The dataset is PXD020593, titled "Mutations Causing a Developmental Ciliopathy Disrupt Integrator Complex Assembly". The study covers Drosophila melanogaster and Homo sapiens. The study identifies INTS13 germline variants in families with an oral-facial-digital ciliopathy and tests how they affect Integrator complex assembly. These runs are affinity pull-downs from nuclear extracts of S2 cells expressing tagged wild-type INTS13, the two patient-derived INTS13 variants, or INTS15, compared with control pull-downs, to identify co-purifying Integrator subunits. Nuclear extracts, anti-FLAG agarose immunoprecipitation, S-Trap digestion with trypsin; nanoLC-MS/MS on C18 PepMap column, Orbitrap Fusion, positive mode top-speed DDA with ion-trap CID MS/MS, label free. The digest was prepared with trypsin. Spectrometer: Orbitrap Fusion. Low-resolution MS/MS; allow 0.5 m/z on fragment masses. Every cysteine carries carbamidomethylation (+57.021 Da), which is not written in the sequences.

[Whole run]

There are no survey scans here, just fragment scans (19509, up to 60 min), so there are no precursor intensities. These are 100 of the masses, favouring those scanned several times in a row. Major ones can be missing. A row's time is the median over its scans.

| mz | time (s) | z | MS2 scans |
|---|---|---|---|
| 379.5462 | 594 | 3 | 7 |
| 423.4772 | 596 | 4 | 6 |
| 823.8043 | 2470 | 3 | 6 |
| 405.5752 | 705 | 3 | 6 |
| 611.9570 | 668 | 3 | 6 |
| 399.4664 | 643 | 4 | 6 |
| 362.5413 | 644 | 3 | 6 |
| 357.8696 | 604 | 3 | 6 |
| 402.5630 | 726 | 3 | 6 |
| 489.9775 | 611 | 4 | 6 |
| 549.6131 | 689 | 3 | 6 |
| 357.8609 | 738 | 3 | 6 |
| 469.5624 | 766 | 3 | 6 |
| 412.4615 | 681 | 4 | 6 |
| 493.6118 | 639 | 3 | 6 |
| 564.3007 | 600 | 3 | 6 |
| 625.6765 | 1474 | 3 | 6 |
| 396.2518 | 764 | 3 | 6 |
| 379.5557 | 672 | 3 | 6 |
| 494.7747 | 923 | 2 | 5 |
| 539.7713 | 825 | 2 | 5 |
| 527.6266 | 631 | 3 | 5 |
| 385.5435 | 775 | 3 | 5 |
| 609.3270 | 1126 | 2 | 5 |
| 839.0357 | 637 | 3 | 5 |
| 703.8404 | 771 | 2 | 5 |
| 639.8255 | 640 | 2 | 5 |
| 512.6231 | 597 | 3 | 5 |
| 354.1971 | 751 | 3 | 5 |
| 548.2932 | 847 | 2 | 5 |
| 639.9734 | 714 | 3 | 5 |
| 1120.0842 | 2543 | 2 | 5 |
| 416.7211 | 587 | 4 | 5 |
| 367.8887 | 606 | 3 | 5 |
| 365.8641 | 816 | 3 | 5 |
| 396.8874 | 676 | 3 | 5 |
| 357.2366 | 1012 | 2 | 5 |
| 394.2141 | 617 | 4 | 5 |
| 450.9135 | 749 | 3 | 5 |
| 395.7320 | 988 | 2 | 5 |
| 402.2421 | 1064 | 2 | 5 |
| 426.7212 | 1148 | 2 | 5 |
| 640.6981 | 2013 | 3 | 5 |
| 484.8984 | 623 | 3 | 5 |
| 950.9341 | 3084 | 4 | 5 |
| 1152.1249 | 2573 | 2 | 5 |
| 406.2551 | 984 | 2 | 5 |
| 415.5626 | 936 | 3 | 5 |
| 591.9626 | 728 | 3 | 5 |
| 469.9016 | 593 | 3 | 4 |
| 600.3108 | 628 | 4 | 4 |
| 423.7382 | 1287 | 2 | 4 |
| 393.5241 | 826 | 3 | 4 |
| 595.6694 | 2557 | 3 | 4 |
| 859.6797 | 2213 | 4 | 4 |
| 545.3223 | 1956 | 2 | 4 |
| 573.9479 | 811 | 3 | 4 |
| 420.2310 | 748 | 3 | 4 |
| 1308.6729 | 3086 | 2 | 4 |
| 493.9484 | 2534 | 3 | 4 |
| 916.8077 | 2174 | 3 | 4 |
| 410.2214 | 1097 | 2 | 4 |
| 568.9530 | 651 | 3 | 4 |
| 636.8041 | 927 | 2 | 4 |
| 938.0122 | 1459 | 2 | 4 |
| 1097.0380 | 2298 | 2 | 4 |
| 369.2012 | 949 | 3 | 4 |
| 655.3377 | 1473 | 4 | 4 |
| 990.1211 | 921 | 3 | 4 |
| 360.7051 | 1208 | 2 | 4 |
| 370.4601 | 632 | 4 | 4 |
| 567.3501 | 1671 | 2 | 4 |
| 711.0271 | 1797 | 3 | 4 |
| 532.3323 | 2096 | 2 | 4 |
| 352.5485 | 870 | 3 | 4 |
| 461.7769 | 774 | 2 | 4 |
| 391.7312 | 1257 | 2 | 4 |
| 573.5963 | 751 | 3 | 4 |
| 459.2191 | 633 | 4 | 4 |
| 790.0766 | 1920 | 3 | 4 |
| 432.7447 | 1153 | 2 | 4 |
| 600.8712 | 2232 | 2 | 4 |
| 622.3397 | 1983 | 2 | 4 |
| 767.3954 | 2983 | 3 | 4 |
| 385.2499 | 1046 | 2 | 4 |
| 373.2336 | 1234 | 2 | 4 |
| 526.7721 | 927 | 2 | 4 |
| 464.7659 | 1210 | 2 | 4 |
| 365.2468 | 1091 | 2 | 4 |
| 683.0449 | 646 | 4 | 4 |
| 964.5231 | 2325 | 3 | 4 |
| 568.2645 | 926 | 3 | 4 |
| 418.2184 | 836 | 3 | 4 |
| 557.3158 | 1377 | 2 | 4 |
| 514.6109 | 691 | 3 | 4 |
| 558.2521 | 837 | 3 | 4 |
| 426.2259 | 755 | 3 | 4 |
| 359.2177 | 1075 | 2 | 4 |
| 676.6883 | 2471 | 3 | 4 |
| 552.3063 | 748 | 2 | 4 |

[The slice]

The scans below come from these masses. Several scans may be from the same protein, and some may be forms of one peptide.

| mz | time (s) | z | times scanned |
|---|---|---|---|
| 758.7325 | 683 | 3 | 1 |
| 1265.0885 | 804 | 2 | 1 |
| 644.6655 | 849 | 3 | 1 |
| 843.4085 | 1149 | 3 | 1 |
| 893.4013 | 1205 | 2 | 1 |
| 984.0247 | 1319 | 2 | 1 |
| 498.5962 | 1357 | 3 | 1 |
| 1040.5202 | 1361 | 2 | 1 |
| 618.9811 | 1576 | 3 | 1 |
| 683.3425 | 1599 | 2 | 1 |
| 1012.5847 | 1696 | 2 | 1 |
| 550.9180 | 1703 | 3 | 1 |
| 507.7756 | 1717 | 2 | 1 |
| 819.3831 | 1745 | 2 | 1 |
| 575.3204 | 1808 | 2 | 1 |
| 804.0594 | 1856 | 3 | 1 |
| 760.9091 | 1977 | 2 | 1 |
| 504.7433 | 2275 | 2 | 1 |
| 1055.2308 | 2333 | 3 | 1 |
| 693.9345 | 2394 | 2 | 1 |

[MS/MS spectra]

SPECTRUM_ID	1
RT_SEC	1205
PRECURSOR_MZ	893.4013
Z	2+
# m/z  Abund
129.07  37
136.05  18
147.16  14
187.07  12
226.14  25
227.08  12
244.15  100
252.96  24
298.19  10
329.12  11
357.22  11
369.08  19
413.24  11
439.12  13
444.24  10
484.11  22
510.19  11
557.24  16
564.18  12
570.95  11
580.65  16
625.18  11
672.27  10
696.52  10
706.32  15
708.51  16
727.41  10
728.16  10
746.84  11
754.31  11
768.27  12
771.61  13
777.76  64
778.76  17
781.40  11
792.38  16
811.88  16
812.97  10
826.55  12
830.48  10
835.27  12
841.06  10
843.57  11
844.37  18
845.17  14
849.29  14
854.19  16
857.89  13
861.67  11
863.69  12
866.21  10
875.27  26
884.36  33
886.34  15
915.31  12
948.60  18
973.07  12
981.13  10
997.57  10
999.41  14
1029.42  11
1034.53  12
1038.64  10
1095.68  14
Sequence: ACHDSGEELDDISLPK
Estimated confidence: 99%
Source protein: Methyl-CpG binding domain protein-like, isoform C (MBD-like, A0A0B4KGZ0, Drosophila melanogaster)
Peak annotations:
| m/z | ion |
|---|---|
| 147.16 | y1 +K |
| 244.15 | y2 +P |
| 357.22 | y3 +L |
| 444.24 | y4 +S |
| 557.24 | y5 +I |
| 1029.42 | y9 |
| 777.76 | y14++ |
| 857.89 | y15++ +C |
| 369.08 | b3 +ACH |
| 484.11 | b4 +D |
| 886.34 | b8 |
| 999.41 | b9 +L |
| 129.07 | y1-H2O |
| 226.14 | y2-H2O |
| 884.36 | precursor-H2O++ |

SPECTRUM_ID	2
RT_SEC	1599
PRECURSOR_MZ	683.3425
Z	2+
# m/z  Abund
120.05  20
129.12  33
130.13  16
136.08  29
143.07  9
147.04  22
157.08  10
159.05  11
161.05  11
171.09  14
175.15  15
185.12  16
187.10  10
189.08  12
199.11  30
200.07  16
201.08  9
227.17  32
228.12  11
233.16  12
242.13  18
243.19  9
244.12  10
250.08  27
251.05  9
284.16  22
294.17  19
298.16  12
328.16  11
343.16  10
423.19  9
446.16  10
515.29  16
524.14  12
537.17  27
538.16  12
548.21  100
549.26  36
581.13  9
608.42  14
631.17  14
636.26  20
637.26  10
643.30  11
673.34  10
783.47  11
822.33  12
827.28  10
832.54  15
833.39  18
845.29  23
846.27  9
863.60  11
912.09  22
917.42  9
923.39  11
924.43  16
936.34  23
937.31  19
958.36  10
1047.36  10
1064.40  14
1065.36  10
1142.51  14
Sequence: STLQNWVNEFK
Estimated confidence: 99%
Source protein: Chromatin-remodeling complex ATPase chain Iswi (Iswi, Q24368, Drosophila melanogaster)
Peak annotations:
| m/z | ion |
|---|---|
| 147.04 | y1 +K |
| 294.17 | y2 +F |
| 423.19 | y3 +E |
| 537.17 | y4 +N |
| 636.26 | y5 +V |
| 822.33 | y6 +W |
| 936.34 | y7 +N |
| 1064.40 | y8 +Q |
| 189.08 | b2 +ST |
| 129.12 | y1-H2O |
| 171.09 | b2-H2O |
| 284.16 | b3-H2O |
| 161.05 | a2 |
| 120.05 | imm F |
| 159.05 | imm W |
| 538.16 | y4 iso1 |
| 637.26 | y5 iso1 |
| 1065.36 | y8 iso1 |

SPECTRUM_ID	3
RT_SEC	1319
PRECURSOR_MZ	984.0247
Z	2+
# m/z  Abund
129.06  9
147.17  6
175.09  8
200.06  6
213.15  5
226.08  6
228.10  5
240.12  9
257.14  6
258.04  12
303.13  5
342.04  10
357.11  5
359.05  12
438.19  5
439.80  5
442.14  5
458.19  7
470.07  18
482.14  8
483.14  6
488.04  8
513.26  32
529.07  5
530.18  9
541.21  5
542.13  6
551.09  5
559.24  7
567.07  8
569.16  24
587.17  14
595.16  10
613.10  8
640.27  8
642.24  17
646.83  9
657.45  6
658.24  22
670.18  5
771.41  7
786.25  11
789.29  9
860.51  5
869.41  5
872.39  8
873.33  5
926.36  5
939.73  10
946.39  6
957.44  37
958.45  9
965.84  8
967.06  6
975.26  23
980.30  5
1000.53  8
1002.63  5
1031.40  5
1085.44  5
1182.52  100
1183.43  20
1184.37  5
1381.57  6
Sequence: QQQNLQNLQTLQNLQR
Estimated confidence: 99%
Source protein: Ankyrin repeat and KH domain-containing protein mask (mask, Q9VCA8, Drosophila melanogaster)
Peak annotations:
| m/z | ion |
|---|---|
| 175.09 | y1 +R |
| 303.13 | y2 +Q |
| 530.18 | y4 +NL |
| 658.24 | y5 +Q |
| 771.41 | y6 +L |
| 872.39 | y7 +T |
| 1000.53 | y8 +Q |
| 257.14 | b2 +QQ |
| 513.26 | y4-NH3 |
| 640.27 | y5-H2O |
| 240.12 | b2-NH3 |
| 482.14 | b4-NH3 |
| 595.16 | b5-NH3 |
| 357.11 | a3 |
| 975.26 | precursor-H2O++ |
| 873.33 | y7 iso1 |

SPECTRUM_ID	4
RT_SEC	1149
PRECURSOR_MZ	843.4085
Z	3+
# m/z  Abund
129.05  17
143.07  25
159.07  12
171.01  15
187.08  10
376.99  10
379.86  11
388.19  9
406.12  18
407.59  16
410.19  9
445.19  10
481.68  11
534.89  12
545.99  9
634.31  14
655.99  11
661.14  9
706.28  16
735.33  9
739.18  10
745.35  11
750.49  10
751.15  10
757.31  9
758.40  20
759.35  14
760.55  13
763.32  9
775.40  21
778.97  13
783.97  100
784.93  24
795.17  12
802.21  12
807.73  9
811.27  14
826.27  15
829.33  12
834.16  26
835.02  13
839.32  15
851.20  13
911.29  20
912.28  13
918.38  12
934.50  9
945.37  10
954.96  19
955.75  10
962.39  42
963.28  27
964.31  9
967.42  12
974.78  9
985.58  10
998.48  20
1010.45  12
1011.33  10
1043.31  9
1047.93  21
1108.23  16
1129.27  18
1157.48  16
Sequence: AVAAQHQQQPPTNFVYNVESGDK
Estimated confidence: 99%
Source protein: Ankyrin repeat and KH domain-containing protein mask (mask, Q9VCA8, Drosophila melanogaster)
Peak annotations:
| m/z | ion |
|---|---|
| 406.12 | y4 |
| 634.31 | y6 +VE |
| 911.29 | y8 +YN |
| 1010.45 | y9 +V |
| 1157.48 | y10 +F |
| 735.33 | y13++ +PTN |
| 783.97 | y14++ +P |
| 171.01 | b2 +AV |
| 706.28 | b7 |
| 962.39 | b9 +QQ |
| 481.68 | b9++ |
| 129.05 | y1-H2O |
| 945.37 | b9-NH3 |
| 143.07 | a2 |
| 912.28 | y8 iso1 |
| 963.28 | b9 iso1 |
| 1011.33 | y9 iso1 |

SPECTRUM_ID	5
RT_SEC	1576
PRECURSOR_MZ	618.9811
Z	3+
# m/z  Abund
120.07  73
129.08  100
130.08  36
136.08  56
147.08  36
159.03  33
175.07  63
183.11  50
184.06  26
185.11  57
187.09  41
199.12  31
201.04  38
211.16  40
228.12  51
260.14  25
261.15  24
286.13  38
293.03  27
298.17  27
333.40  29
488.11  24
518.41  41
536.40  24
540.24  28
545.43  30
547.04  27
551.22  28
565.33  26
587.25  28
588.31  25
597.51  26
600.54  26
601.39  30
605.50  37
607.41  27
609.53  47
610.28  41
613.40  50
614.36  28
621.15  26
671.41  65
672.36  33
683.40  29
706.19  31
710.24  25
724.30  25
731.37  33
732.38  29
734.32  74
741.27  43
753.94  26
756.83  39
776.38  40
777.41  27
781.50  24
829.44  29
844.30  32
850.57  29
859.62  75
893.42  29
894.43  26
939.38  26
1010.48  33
Sequence: DSTPLMEAASAGHLDIVK
Estimated confidence: 99%
Source protein: Ankyrin repeat and KH domain-containing protein mask (mask, Q9VCA8, Drosophila melanogaster)
Peak annotations:
| m/z | ion |
|---|---|
| 147.08 | y1 +K |
| 587.25 | y5 |
| 724.30 | y6 +H |
| 781.50 | y7 +G |
| 939.38 | y9 +SA |
| 1010.48 | y10 +A |
| 671.41 | y13++ +MEA |
| 776.38 | y15++ +PL |
| 129.08 | y1-H2O |
| 228.12 | y2-H2O |
| 175.07 | a2 |

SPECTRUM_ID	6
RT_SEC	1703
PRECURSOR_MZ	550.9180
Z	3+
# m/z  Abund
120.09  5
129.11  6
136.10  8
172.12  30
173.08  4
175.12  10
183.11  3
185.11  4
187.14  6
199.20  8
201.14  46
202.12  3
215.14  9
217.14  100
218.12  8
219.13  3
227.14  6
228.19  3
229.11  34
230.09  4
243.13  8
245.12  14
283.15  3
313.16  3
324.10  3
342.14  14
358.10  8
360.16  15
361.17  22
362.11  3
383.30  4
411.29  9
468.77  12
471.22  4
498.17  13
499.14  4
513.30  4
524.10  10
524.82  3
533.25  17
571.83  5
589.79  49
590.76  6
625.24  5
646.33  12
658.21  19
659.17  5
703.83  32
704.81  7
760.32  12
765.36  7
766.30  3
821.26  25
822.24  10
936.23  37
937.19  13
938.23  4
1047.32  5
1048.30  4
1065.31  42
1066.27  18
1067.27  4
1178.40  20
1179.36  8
Sequence: MLDILEDYCHWR
Estimated confidence: 99%
Source protein: Chromatin-remodeling complex ATPase chain Iswi (Iswi, Q24368, Drosophila melanogaster)
Peak annotations:
| m/z | ion |
|---|---|
| 175.12 | y1 +R |
| 361.17 | y2 +W |
| 498.17 | y3 +H |
| 658.21 | y4 +C |
| 821.26 | y5 +Y |
| 411.29 | y5++ |
| 936.23 | y6 +D |
| 468.77 | y6++ |
| 1065.31 | y7 +E |
| 533.25 | y7++ |
| 1178.40 | y8 +L |
| 589.79 | y8++ |
| 646.33 | y9++ +I |
| 703.83 | y10++ +D |
| 760.32 | y11++ +L |
| 245.12 | b2 +ML |
| 360.16 | b3 +D |
| 358.10 | b6++ +ILE |
| 1047.32 | y7-H2O |
| 524.10 | y7-H2O++ |
| 227.14 | b2-H2O |
| 342.14 | b3-H2O |
| 217.14 | a2 |
| 136.10 | imm Y |
| 362.11 | y2 iso1 |
| 499.14 | y3 iso1 |
| 659.17 | y4 iso1 |
| 822.24 | y5 iso1 |
| 937.19 | y6 iso1 |
| 1066.27 | y7 iso1 |
| 1179.36 | y8 iso1 |

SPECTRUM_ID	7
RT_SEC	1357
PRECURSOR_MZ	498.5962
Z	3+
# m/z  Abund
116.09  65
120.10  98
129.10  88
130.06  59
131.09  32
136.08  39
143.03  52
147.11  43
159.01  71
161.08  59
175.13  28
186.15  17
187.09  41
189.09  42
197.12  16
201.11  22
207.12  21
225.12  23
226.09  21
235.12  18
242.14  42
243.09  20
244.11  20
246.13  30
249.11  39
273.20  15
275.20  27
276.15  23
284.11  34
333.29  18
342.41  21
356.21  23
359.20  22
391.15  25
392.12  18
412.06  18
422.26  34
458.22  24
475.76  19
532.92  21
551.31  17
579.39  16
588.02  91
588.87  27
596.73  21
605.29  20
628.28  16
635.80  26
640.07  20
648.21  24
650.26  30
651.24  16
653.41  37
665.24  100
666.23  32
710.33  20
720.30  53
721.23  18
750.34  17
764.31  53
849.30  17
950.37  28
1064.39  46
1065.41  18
Compared with scan 2, the neutral mass is about 128.10 Da heavier. Shared peaks include that scan's b2 and y1. Shifted by that mass: scan 2's y2 to 422.26 (y3 here), y3 to 551.31 (y4 here), y4 to 665.24 (y5 here), y5 to 764.31 (y6 here), y6 to 950.37 (y7 here).
Sequence: STLQNWVNEFKK
Estimated confidence: 99%
Source protein: Chromatin-remodeling complex ATPase chain Iswi (Iswi, Q24368, Drosophila melanogaster)
Peak annotations:
| m/z | ion |
|---|---|
| 147.11 | y1 +K |
| 275.20 | y2 +K |
| 422.26 | y3 +F |
| 551.31 | y4 +E |
| 665.24 | y5 +N |
| 333.29 | y5++ |
| 764.31 | y6 +V |
| 950.37 | y7 +W |
| 475.76 | y7++ |
| 1064.39 | y8 +N |
| 532.92 | y8++ |
| 596.73 | y9++ +Q |
| 653.41 | y10++ +L |
| 189.09 | b2 +ST |
| 129.10 | y1-H2O |
| 648.21 | y5-NH3 |
| 284.11 | b3-H2O |
| 161.08 | a2 |
| 120.10 | imm F |
| 159.01 | imm W |
| 666.23 | y5 iso1 |
| 1065.41 | y8 iso1 |

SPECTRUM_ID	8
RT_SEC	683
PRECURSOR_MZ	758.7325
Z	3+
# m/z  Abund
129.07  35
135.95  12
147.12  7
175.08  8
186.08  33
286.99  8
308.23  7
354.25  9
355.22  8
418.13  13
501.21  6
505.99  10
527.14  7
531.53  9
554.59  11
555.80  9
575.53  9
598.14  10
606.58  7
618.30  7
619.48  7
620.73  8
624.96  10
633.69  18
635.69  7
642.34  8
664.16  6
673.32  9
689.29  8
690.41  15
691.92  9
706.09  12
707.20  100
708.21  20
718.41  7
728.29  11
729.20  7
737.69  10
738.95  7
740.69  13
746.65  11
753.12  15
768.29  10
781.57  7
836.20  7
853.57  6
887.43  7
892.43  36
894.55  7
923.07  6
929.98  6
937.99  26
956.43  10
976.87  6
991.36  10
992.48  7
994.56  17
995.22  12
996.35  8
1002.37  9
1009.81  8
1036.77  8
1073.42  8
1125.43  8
Sequence: SAQLTARPGATASAVGKPSSSSSR
Estimated confidence: 90%
Source protein: Protein SPT2 homolog (CG5815, Q8IMP6, Drosophila melanogaster)
Peak annotations:
| m/z | ion |
|---|---|
| 175.08 | y1 +R |
| 707.20 | y7 |
| 354.25 | y7++ |
| 892.43 | y9 +GK |
| 991.36 | y10 +V |
| 575.53 | y12++ +SA |
| 887.43 | y19++ |
| 937.99 | y20++ +T |
| 994.56 | y21++ +L |
| 706.09 | y22+++ +Q |
| 286.99 | b3 +SAQ |
| 501.21 | b5 +LT |
| 728.29 | b7 +AR |
| 1125.43 | b12 |
| 606.58 | b13++ +S |
| 642.34 | b14++ +A |
| 691.92 | b15++ +V |
| 689.29 | y7-H2O |
| 418.13 | y4-H2O or y8++ |
| 708.21 | y7 iso1 |
| 992.48 | y10 iso1 |

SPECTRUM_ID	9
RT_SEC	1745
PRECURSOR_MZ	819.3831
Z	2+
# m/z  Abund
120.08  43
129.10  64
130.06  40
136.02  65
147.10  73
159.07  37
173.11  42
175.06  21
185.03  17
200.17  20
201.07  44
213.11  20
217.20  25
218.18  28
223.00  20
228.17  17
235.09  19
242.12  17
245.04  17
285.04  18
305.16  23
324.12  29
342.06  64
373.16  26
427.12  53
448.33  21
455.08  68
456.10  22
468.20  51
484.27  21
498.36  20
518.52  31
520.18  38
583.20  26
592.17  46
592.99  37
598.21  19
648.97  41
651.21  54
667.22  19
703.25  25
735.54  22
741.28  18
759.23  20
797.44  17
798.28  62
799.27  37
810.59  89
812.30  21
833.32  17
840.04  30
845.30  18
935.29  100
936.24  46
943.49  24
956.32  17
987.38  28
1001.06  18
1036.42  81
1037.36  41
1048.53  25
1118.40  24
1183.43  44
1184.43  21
Sequence: (pyro)-QTEIFTHFMTNSAK
Estimated confidence: 99%
Source protein: Chromatin-remodeling complex ATPase chain Iswi (Iswi, Q24368, Drosophila melanogaster)
Peak annotations:
| m/z | ion |
|---|---|
| 147.10 | y1 +K |
| 218.18 | y2 +A |
| 305.16 | y3 +S |
| 520.18 | y5 +TN |
| 651.21 | y6 +M |
| 798.28 | y7 +F |
| 935.29 | y8 +H |
| 468.20 | y8++ |
| 1036.42 | y9 +T |
| 1183.43 | y10 +F |
| 592.17 | y10++ |
| 648.97 | y11++ +I |
| 213.11 | b2 +(pyro)-QT |
| 342.06 | b3 +E |
| 455.08 | b4 +I |
| 703.25 | b6 +FT |
| 987.38 | b8 +HF |
| 1118.40 | b9 +M |
| 667.22 | b11++ +TN |
| 129.10 | y1-H2O |
| 583.20 | y10-H2O++ |
| 324.12 | b3-H2O |
| 185.03 | a2 |
| 427.12 | a4 |
| 812.30 | a7 |
| 810.59 | precursor-H2O++ |
| 120.08 | imm F |
| 456.10 | b4 iso1 |
| 799.27 | y7 iso1 |
| 936.24 | y8 iso1 |
| 1037.36 | y9 iso1 |
| 1184.43 | y10 iso1 |

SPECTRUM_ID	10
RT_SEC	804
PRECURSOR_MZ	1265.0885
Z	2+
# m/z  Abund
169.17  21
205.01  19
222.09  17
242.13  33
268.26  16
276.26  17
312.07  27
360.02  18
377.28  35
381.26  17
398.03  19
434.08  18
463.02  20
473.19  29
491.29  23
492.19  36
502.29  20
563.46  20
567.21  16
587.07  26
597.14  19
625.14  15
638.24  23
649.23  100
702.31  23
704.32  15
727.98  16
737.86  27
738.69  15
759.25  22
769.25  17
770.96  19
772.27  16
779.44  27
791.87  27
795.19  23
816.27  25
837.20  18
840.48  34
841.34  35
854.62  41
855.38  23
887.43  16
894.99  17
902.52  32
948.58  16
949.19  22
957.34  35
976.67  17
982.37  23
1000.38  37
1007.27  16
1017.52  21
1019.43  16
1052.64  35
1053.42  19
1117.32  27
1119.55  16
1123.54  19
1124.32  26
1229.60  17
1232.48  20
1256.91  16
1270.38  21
Sequence: LQSSESASNINSSTATNTSSANTTR
Estimated confidence: 90%
Source protein: Ankyrin repeat and KH domain-containing protein mask (mask, Q9VCA8, Drosophila melanogaster)
Peak annotations:
| m/z | ion |
|---|---|
| 276.26 | y2 +TR |
| 377.28 | y3 +T |
| 491.29 | y4 +N |
| 649.23 | y6 +SA |
| 837.20 | y8 +TS |
| 1052.64 | y10 +TN |
| 1123.54 | y11 +A |
| 242.13 | b2 +LQ |
| 1017.52 | b10 |
| 473.19 | y4-H2O |
| 312.07 | b3-NH3 |
| 772.27 | b8-H2O |
| 887.43 | b9-NH3 |
| 1000.38 | b10-NH3 |

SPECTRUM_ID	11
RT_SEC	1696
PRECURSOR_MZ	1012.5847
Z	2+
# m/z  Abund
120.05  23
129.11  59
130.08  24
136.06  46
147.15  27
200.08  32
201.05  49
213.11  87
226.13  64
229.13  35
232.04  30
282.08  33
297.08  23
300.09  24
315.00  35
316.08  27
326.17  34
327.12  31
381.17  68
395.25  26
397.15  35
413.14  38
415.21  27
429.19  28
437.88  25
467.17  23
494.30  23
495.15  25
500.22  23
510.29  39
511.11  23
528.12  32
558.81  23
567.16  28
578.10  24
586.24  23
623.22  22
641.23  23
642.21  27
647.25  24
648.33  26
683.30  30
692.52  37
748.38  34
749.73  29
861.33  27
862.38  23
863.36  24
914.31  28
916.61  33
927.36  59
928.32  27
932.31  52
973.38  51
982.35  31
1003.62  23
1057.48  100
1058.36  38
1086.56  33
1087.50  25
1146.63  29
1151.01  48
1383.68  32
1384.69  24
Sequence: VLISVEPTQPVITSNSVLK
Estimated confidence: 99%
Source protein: Ankyrin repeat and KH domain-containing protein mask (mask, Q9VCA8, Drosophila melanogaster)
Peak annotations:
| m/z | ion |
|---|---|
| 147.15 | y1 +K |
| 647.25 | y6 |
| 748.38 | y7 +T |
| 861.33 | y8 +I |
| 1057.48 | y10 +PV |
| 1383.68 | y13 +PTQ |
| 692.52 | y13++ |
| 213.11 | b2 +VL |
| 326.17 | b3 +I |
| 413.14 | b4 +S |
| 641.23 | b6 +VE |
| 129.11 | y1-H2O |
| 429.19 | y4-NH3 |
| 395.25 | b4-H2O |
| 494.30 | b5-H2O |
| 623.22 | b6-H2O |
| 1146.63 | b11-NH3 |
| 1003.62 | precursor-H2O++ |
| 1058.36 | y10 iso1 |
| 1384.69 | y13 iso1 |

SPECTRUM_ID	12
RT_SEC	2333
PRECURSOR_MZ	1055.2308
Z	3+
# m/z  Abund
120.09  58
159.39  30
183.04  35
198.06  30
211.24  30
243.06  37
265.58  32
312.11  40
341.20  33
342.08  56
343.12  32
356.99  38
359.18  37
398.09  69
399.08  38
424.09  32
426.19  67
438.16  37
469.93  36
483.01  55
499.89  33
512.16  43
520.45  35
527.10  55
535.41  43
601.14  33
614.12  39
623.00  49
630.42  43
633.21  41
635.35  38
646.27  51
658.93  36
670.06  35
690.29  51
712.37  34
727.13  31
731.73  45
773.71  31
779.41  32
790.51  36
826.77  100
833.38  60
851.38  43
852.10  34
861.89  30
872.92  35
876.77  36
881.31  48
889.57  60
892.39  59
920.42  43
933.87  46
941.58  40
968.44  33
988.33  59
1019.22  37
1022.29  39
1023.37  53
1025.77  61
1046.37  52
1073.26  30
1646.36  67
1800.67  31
Sequence: VDIAQLAGTVANPIPSVNLPSWSPQVNFTK
Estimated confidence: 90%
Source protein: D19B (D19B, O18387, Drosophila melanogaster)
Peak annotations:
| m/z | ion |
|---|---|
| 833.38 | y7 |
| 920.42 | y8 +S |
| 527.10 | b5 |
| 968.44 | b10 |
| 881.31 | b18++ |
| 120.09 | imm F |
| 159.39 | imm W |

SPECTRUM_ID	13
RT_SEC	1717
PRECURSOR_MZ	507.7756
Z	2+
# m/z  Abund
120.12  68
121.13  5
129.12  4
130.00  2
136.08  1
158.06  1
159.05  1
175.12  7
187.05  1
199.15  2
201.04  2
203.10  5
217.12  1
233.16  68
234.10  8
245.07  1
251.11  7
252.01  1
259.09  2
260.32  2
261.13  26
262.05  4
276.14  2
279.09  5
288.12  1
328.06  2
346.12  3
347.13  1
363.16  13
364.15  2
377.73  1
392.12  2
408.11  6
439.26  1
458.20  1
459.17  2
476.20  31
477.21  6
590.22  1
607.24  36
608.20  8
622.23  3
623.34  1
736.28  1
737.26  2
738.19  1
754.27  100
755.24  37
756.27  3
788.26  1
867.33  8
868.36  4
Sequence: FLFMLSTR
Estimated confidence: 85%
Other possibilities: FIFMLSTR (confidence 15%)
Leucine and isoleucine cannot be told apart here.
Source protein: Chromatin-remodeling complex ATPase chain Iswi (Iswi, Q24368, Drosophila melanogaster) (or a close relative)
Peak annotations (top candidate):
| m/z | ion |
|---|---|
| 175.12 | y1 +R |
| 276.14 | y2 +T |
| 363.16 | y3 +S |
| 476.20 | y4 +L |
| 607.24 | y5 +M |
| 754.27 | y6 +F |
| 867.33 | y7 +L |
| 261.13 | b2 +FL |
| 408.11 | b3 +F |
| 259.09 | y2-NH3 |
| 346.12 | y3-NH3 |
| 459.17 | y4-NH3 |
| 233.16 | a2 |
| 364.15 | y3 iso1 |
| 477.21 | y4 iso1 |
| 608.20 | y5 iso1 |
| 755.24 | y6 iso1 |
| 868.36 | y7 iso1 |

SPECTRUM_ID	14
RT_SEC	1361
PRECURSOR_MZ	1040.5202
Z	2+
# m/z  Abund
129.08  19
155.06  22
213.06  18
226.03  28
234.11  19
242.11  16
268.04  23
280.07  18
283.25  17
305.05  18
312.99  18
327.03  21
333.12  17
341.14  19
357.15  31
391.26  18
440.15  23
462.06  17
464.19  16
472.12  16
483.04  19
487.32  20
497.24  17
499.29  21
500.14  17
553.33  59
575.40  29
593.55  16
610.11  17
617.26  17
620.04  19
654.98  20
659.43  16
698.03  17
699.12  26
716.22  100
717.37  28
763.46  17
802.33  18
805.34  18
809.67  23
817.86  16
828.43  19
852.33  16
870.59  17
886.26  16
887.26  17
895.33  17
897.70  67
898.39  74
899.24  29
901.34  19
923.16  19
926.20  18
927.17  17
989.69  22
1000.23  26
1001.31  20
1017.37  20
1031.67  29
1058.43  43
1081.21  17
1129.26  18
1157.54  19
Sequence: LGDPGIGGGAGAVGDGLPQADASK
Estimated confidence: 99%
Source protein: Ankyrin repeat and KH domain-containing protein mask (mask, Q9VCA8, Drosophila melanogaster)
Peak annotations:
| m/z | ion |
|---|---|
| 234.11 | y2 +SK |
| 305.05 | y3 +A |
| 716.22 | y7 |
| 886.26 | y9 +GL |
| 1058.43 | y11 +GD |
| 1157.54 | y12 +V |
| 898.39 | y21++ |
| 440.15 | b5 |
| 553.33 | b6 +I |
| 610.11 | b7 +G |
| 852.33 | b11 |
| 129.08 | y1-H2O |
| 268.04 | b3-H2O |
| 1031.67 | precursor-H2O++ |
| 717.37 | y7 iso1 |

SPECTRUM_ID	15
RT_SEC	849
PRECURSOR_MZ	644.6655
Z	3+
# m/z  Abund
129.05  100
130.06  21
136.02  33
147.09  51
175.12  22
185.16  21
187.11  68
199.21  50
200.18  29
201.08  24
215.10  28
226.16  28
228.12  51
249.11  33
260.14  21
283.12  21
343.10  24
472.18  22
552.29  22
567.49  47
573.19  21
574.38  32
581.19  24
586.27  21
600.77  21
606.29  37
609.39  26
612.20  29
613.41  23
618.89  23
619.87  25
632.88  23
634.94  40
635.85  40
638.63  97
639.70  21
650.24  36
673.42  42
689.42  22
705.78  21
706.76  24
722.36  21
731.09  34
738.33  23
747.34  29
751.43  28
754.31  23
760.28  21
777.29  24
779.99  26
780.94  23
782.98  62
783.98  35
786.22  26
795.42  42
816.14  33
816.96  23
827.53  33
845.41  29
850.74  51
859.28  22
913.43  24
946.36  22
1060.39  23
Sequence: DVQEDKGFTPSRPQSLK
Estimated confidence: 99%
Source protein: Protein SPT2 homolog (CG5815, Q8IMP6, Drosophila melanogaster)
Peak annotations:
| m/z | ion |
|---|---|
| 147.09 | y1 +K |
| 260.14 | y2 +L |
| 581.19 | y10++ |
| 609.39 | y11++ +G |
| 673.42 | y12++ +K |
| 731.09 | y13++ +D |
| 795.42 | y14++ +E |
| 215.10 | b2 +DV |
| 343.10 | b3 +Q |
| 472.18 | b4 +E |
| 129.05 | y1-H2O |
| 754.31 | b7-H2O |
| 187.11 | a2 |
| 638.63 | precursor-H2O+++ |

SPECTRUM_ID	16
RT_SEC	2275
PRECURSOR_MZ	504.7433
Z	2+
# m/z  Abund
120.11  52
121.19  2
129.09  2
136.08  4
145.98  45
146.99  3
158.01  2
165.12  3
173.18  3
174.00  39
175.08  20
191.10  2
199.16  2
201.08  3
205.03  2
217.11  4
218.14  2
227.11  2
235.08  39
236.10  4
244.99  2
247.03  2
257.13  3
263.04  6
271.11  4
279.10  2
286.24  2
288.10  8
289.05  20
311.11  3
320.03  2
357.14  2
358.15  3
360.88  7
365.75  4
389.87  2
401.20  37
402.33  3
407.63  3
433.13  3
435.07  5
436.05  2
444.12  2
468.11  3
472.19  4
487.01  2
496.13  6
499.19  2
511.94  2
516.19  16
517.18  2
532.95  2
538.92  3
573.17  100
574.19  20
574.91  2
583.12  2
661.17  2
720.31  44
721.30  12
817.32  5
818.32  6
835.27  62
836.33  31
Sequence: (ac)-MDFGDLLR
Estimated confidence: 99%
Source protein: Protein SPT2 homolog (CG5815, Q8IMP6, Drosophila melanogaster)
Peak annotations:
| m/z | ion |
|---|---|
| 175.08 | y1 +R |
| 288.10 | y2 +L |
| 401.20 | y3 +L |
| 516.19 | y4 +D |
| 573.17 | y5 +G |
| 720.31 | y6 +F |
| 835.27 | y7 +D |
| 174.00 | b1 +(ac)-M |
| 289.05 | b2 +D |
| 158.01 | y1-NH3 |
| 499.19 | y4-NH3 |
| 817.32 | y7-H2O |
| 818.32 | y7-NH3 |
| 145.98 | a1 |
| 120.11 | imm F |
| 402.33 | y3 iso1 |
| 517.18 | y4 iso1 |
| 574.19 | y5 iso1 |
| 836.33 | y7 iso1 |

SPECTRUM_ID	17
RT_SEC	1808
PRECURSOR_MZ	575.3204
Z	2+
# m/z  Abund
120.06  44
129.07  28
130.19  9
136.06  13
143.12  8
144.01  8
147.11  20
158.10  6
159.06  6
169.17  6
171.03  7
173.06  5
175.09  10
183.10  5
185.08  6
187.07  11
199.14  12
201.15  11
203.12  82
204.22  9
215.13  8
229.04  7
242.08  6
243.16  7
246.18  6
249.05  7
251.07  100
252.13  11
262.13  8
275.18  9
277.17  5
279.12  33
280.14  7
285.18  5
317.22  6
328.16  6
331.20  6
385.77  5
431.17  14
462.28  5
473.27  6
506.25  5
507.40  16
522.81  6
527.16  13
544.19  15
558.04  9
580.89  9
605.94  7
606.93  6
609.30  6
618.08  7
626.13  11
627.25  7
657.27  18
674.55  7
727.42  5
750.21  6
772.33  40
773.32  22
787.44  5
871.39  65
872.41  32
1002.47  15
Sequence: FMVDILNAVK
Estimated confidence: 99%
Source protein: Nucleolar MIF4G domain-containing protein 1 homolog (CG9004, Q9W020, Drosophila melanogaster)
Peak annotations:
| m/z | ion |
|---|---|
| 147.11 | y1 +K |
| 246.18 | y2 +V |
| 317.22 | y3 +A |
| 431.17 | y4 +N |
| 544.19 | y5 +L |
| 657.27 | y6 +I |
| 772.33 | y7 +D |
| 871.39 | y8 +V |
| 1002.47 | y9 +M |
| 279.12 | b2 +FM |
| 129.07 | y1-H2O |
| 229.04 | y2-NH3 |
| 527.16 | y5-NH3 |
| 251.07 | a2 |
| 773.32 | y7 iso1 |
| 872.41 | y8 iso1 |

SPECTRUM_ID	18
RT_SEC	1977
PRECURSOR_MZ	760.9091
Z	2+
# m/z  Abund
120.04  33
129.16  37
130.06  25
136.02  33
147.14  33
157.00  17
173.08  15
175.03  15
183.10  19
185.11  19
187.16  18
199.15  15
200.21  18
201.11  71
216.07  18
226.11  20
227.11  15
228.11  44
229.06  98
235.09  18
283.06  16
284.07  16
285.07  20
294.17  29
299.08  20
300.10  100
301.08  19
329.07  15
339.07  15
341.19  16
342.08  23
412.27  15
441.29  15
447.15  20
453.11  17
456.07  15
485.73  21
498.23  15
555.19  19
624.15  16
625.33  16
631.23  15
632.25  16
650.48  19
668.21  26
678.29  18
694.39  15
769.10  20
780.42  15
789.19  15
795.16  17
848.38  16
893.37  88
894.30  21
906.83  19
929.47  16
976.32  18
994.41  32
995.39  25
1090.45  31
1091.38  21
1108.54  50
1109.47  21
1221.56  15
Sequence: DLALNTPQLNFFK
Estimated confidence: 99%
Source protein: Ankyrin repeat and KH domain-containing protein mask (mask, Q9VCA8, Drosophila melanogaster)
Peak annotations:
| m/z | ion |
|---|---|
| 147.14 | y1 +K |
| 294.17 | y2 +F |
| 441.29 | y3 +F |
| 555.19 | y4 +N |
| 668.21 | y5 +L |
| 893.37 | y7 +PQ |
| 447.15 | y7++ |
| 994.41 | y8 +T |
| 1108.54 | y9 +N |
| 1221.56 | y10 +L |
| 229.06 | b2 +DL |
| 300.10 | b3 +A |
| 129.16 | y1-H2O |
| 201.11 | a2 |
| 120.04 | imm F |
| 894.30 | y7 iso1 |
| 995.39 | y8 iso1 |
| 1109.47 | y9 iso1 |

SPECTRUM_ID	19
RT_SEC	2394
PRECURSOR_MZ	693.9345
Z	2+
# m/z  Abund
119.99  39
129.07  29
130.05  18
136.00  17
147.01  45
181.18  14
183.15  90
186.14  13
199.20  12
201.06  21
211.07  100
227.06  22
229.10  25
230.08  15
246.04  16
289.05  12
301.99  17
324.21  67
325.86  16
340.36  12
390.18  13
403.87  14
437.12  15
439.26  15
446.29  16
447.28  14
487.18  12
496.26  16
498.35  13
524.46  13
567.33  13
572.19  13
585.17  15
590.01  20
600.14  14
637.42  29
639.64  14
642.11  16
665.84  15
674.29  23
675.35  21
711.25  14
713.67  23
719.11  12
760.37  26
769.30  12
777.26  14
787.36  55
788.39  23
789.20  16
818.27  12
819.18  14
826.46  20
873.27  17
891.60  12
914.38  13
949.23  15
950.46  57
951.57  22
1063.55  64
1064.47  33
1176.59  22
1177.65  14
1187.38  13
Sequence: LPILYLIDSIVK
Estimated confidence: 99%
Source protein: Pre-mRNA cleavage complex 2 protein Pcf11 (Pcf11, A1Z9W4, Drosophila melanogaster)
Peak annotations:
| m/z | ion |
|---|---|
| 147.01 | y1 +K |
| 246.04 | y2 +V |
| 446.29 | y4 +SI |
| 674.29 | y6 +ID |
| 787.36 | y7 +L |
| 950.46 | y8 +Y |
| 1063.55 | y9 +L |
| 1176.59 | y10 +I |
| 637.42 | y11++ +P |
| 211.07 | b2 +LP |
| 324.21 | b3 +I |
| 437.12 | b4 +L |
| 826.46 | b7 +YLI |
| 129.07 | y1-H2O |
| 229.10 | y2-NH3 |
| 183.15 | a2 |
| 136.00 | imm Y |
| 788.39 | y7 iso1 |
| 951.57 | y8 iso1 |
| 1064.47 | y9 iso1 |
| 1177.65 | y10 iso1 |

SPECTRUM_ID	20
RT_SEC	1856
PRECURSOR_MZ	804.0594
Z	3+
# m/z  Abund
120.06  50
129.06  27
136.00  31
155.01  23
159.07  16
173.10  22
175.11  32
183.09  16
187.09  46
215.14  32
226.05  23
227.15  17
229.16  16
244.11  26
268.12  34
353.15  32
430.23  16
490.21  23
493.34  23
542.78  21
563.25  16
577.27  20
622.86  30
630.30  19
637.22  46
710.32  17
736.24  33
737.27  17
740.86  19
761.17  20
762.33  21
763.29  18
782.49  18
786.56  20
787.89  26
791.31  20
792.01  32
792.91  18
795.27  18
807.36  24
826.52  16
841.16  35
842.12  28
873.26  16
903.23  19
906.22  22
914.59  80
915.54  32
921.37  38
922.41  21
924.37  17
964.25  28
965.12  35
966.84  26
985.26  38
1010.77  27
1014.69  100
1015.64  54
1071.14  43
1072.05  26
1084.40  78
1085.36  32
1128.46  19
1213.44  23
Sequence: DVEGKTPEEVIEYNAVFWER
Estimated confidence: 99%
Source protein: Chromatin-remodeling complex ATPase chain Iswi (Iswi, Q24368, Drosophila melanogaster)
Peak annotations:
| m/z | ion |
|---|---|
| 175.11 | y1 +R |
| 490.21 | y3 +WE |
| 637.22 | y4 +F |
| 736.24 | y5 +V |
| 807.36 | y6 +A |
| 921.37 | y7 +N |
| 1213.44 | y9 +EY |
| 215.14 | b2 +DV |
| 630.30 | b6 |
| 985.26 | b9 +PEE |
| 493.34 | b9++ |
| 710.32 | b7-NH3 |
| 187.09 | a2 |
| 542.78 | b10++ or y8++ |
| 1084.40 | y8 or b10 |
| 120.06 | imm F |
| 136.00 | imm Y |
| 159.07 | imm W |
| 737.27 | y5 iso1 |
| 922.41 | y7 iso1 |

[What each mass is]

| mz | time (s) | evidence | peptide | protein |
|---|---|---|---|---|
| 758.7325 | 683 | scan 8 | SAQLTARPGATASAVGKPSSSSSR | CG5815 |
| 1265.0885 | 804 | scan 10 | LQSSESASNINSSTATNTSSANTTR | mask |
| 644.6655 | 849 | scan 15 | DVQEDKGFTPSRPQSLK | CG5815 |
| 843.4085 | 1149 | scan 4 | AVAAQHQQQPPTNFVYNVESGDK | mask |
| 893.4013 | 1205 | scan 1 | ACHDSGEELDDISLPK | MBD-like |
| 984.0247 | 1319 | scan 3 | QQQNLQNLQTLQNLQR | mask |
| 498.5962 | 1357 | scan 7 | STLQNWVNEFKK | Iswi |
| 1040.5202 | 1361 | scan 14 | LGDPGIGGGAGAVGDGLPQADASK | mask |
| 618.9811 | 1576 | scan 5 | DSTPLMEAASAGHLDIVK | mask |
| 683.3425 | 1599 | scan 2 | STLQNWVNEFK | Iswi |
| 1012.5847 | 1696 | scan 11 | VLISVEPTQPVITSNSVLK | mask |
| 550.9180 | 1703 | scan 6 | MLDILEDYCHWR | Iswi |
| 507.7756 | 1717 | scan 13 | FLFMLSTR | Iswi (or a close relative) |
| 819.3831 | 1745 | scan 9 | (pyro)-QTEIFTHFMTNSAK | Iswi |
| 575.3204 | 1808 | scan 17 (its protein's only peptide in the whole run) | FMVDILNAVK | CG9004 (rests on one peptide) |
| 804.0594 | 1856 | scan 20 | DVEGKTPEEVIEYNAVFWER | Iswi |
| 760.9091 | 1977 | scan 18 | DLALNTPQLNFFK | mask |
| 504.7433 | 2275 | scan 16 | (ac)-MDFGDLLR | CG5815 |
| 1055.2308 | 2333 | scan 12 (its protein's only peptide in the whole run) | VDIAQLAGTVANPIPSVNLPSWSPQVNFTK | D19B (rests on one peptide) |
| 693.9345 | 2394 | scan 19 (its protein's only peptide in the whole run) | LPILYLIDSIVK | Pcf11 (rests on one peptide) |

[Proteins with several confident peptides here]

- Scans 2, 6, 7, 9, 13 and 20: 6 peptides of Chromatin-remodeling complex ATPase chain Iswi (Iswi, Q24368, Drosophila melanogaster). These scans cover residues 53-66, 187-198, 459-470, 501-508 and 826-845 of its 1027 residues. 1 of the peptides could also come from a close relative.
- Scans 3, 4, 5, 10, 11, 14 and 18: 7 peptides of Ankyrin repeat and KH domain-containing protein mask (mask, Q9VCA8, Drosophila melanogaster). These scans cover residues 619-636, 1558-1570, 2047-2069, 2823-2841, 2919-2943, 3509-3532 and 3690-3705 of its 4001 residues.
- Scans 8, 15 and 16: 3 peptides of Protein SPT2 homolog (CG5815, Q8IMP6, Drosophila melanogaster). These scans cover residues 1-8, 143-159 and 382-405 of its 581 residues.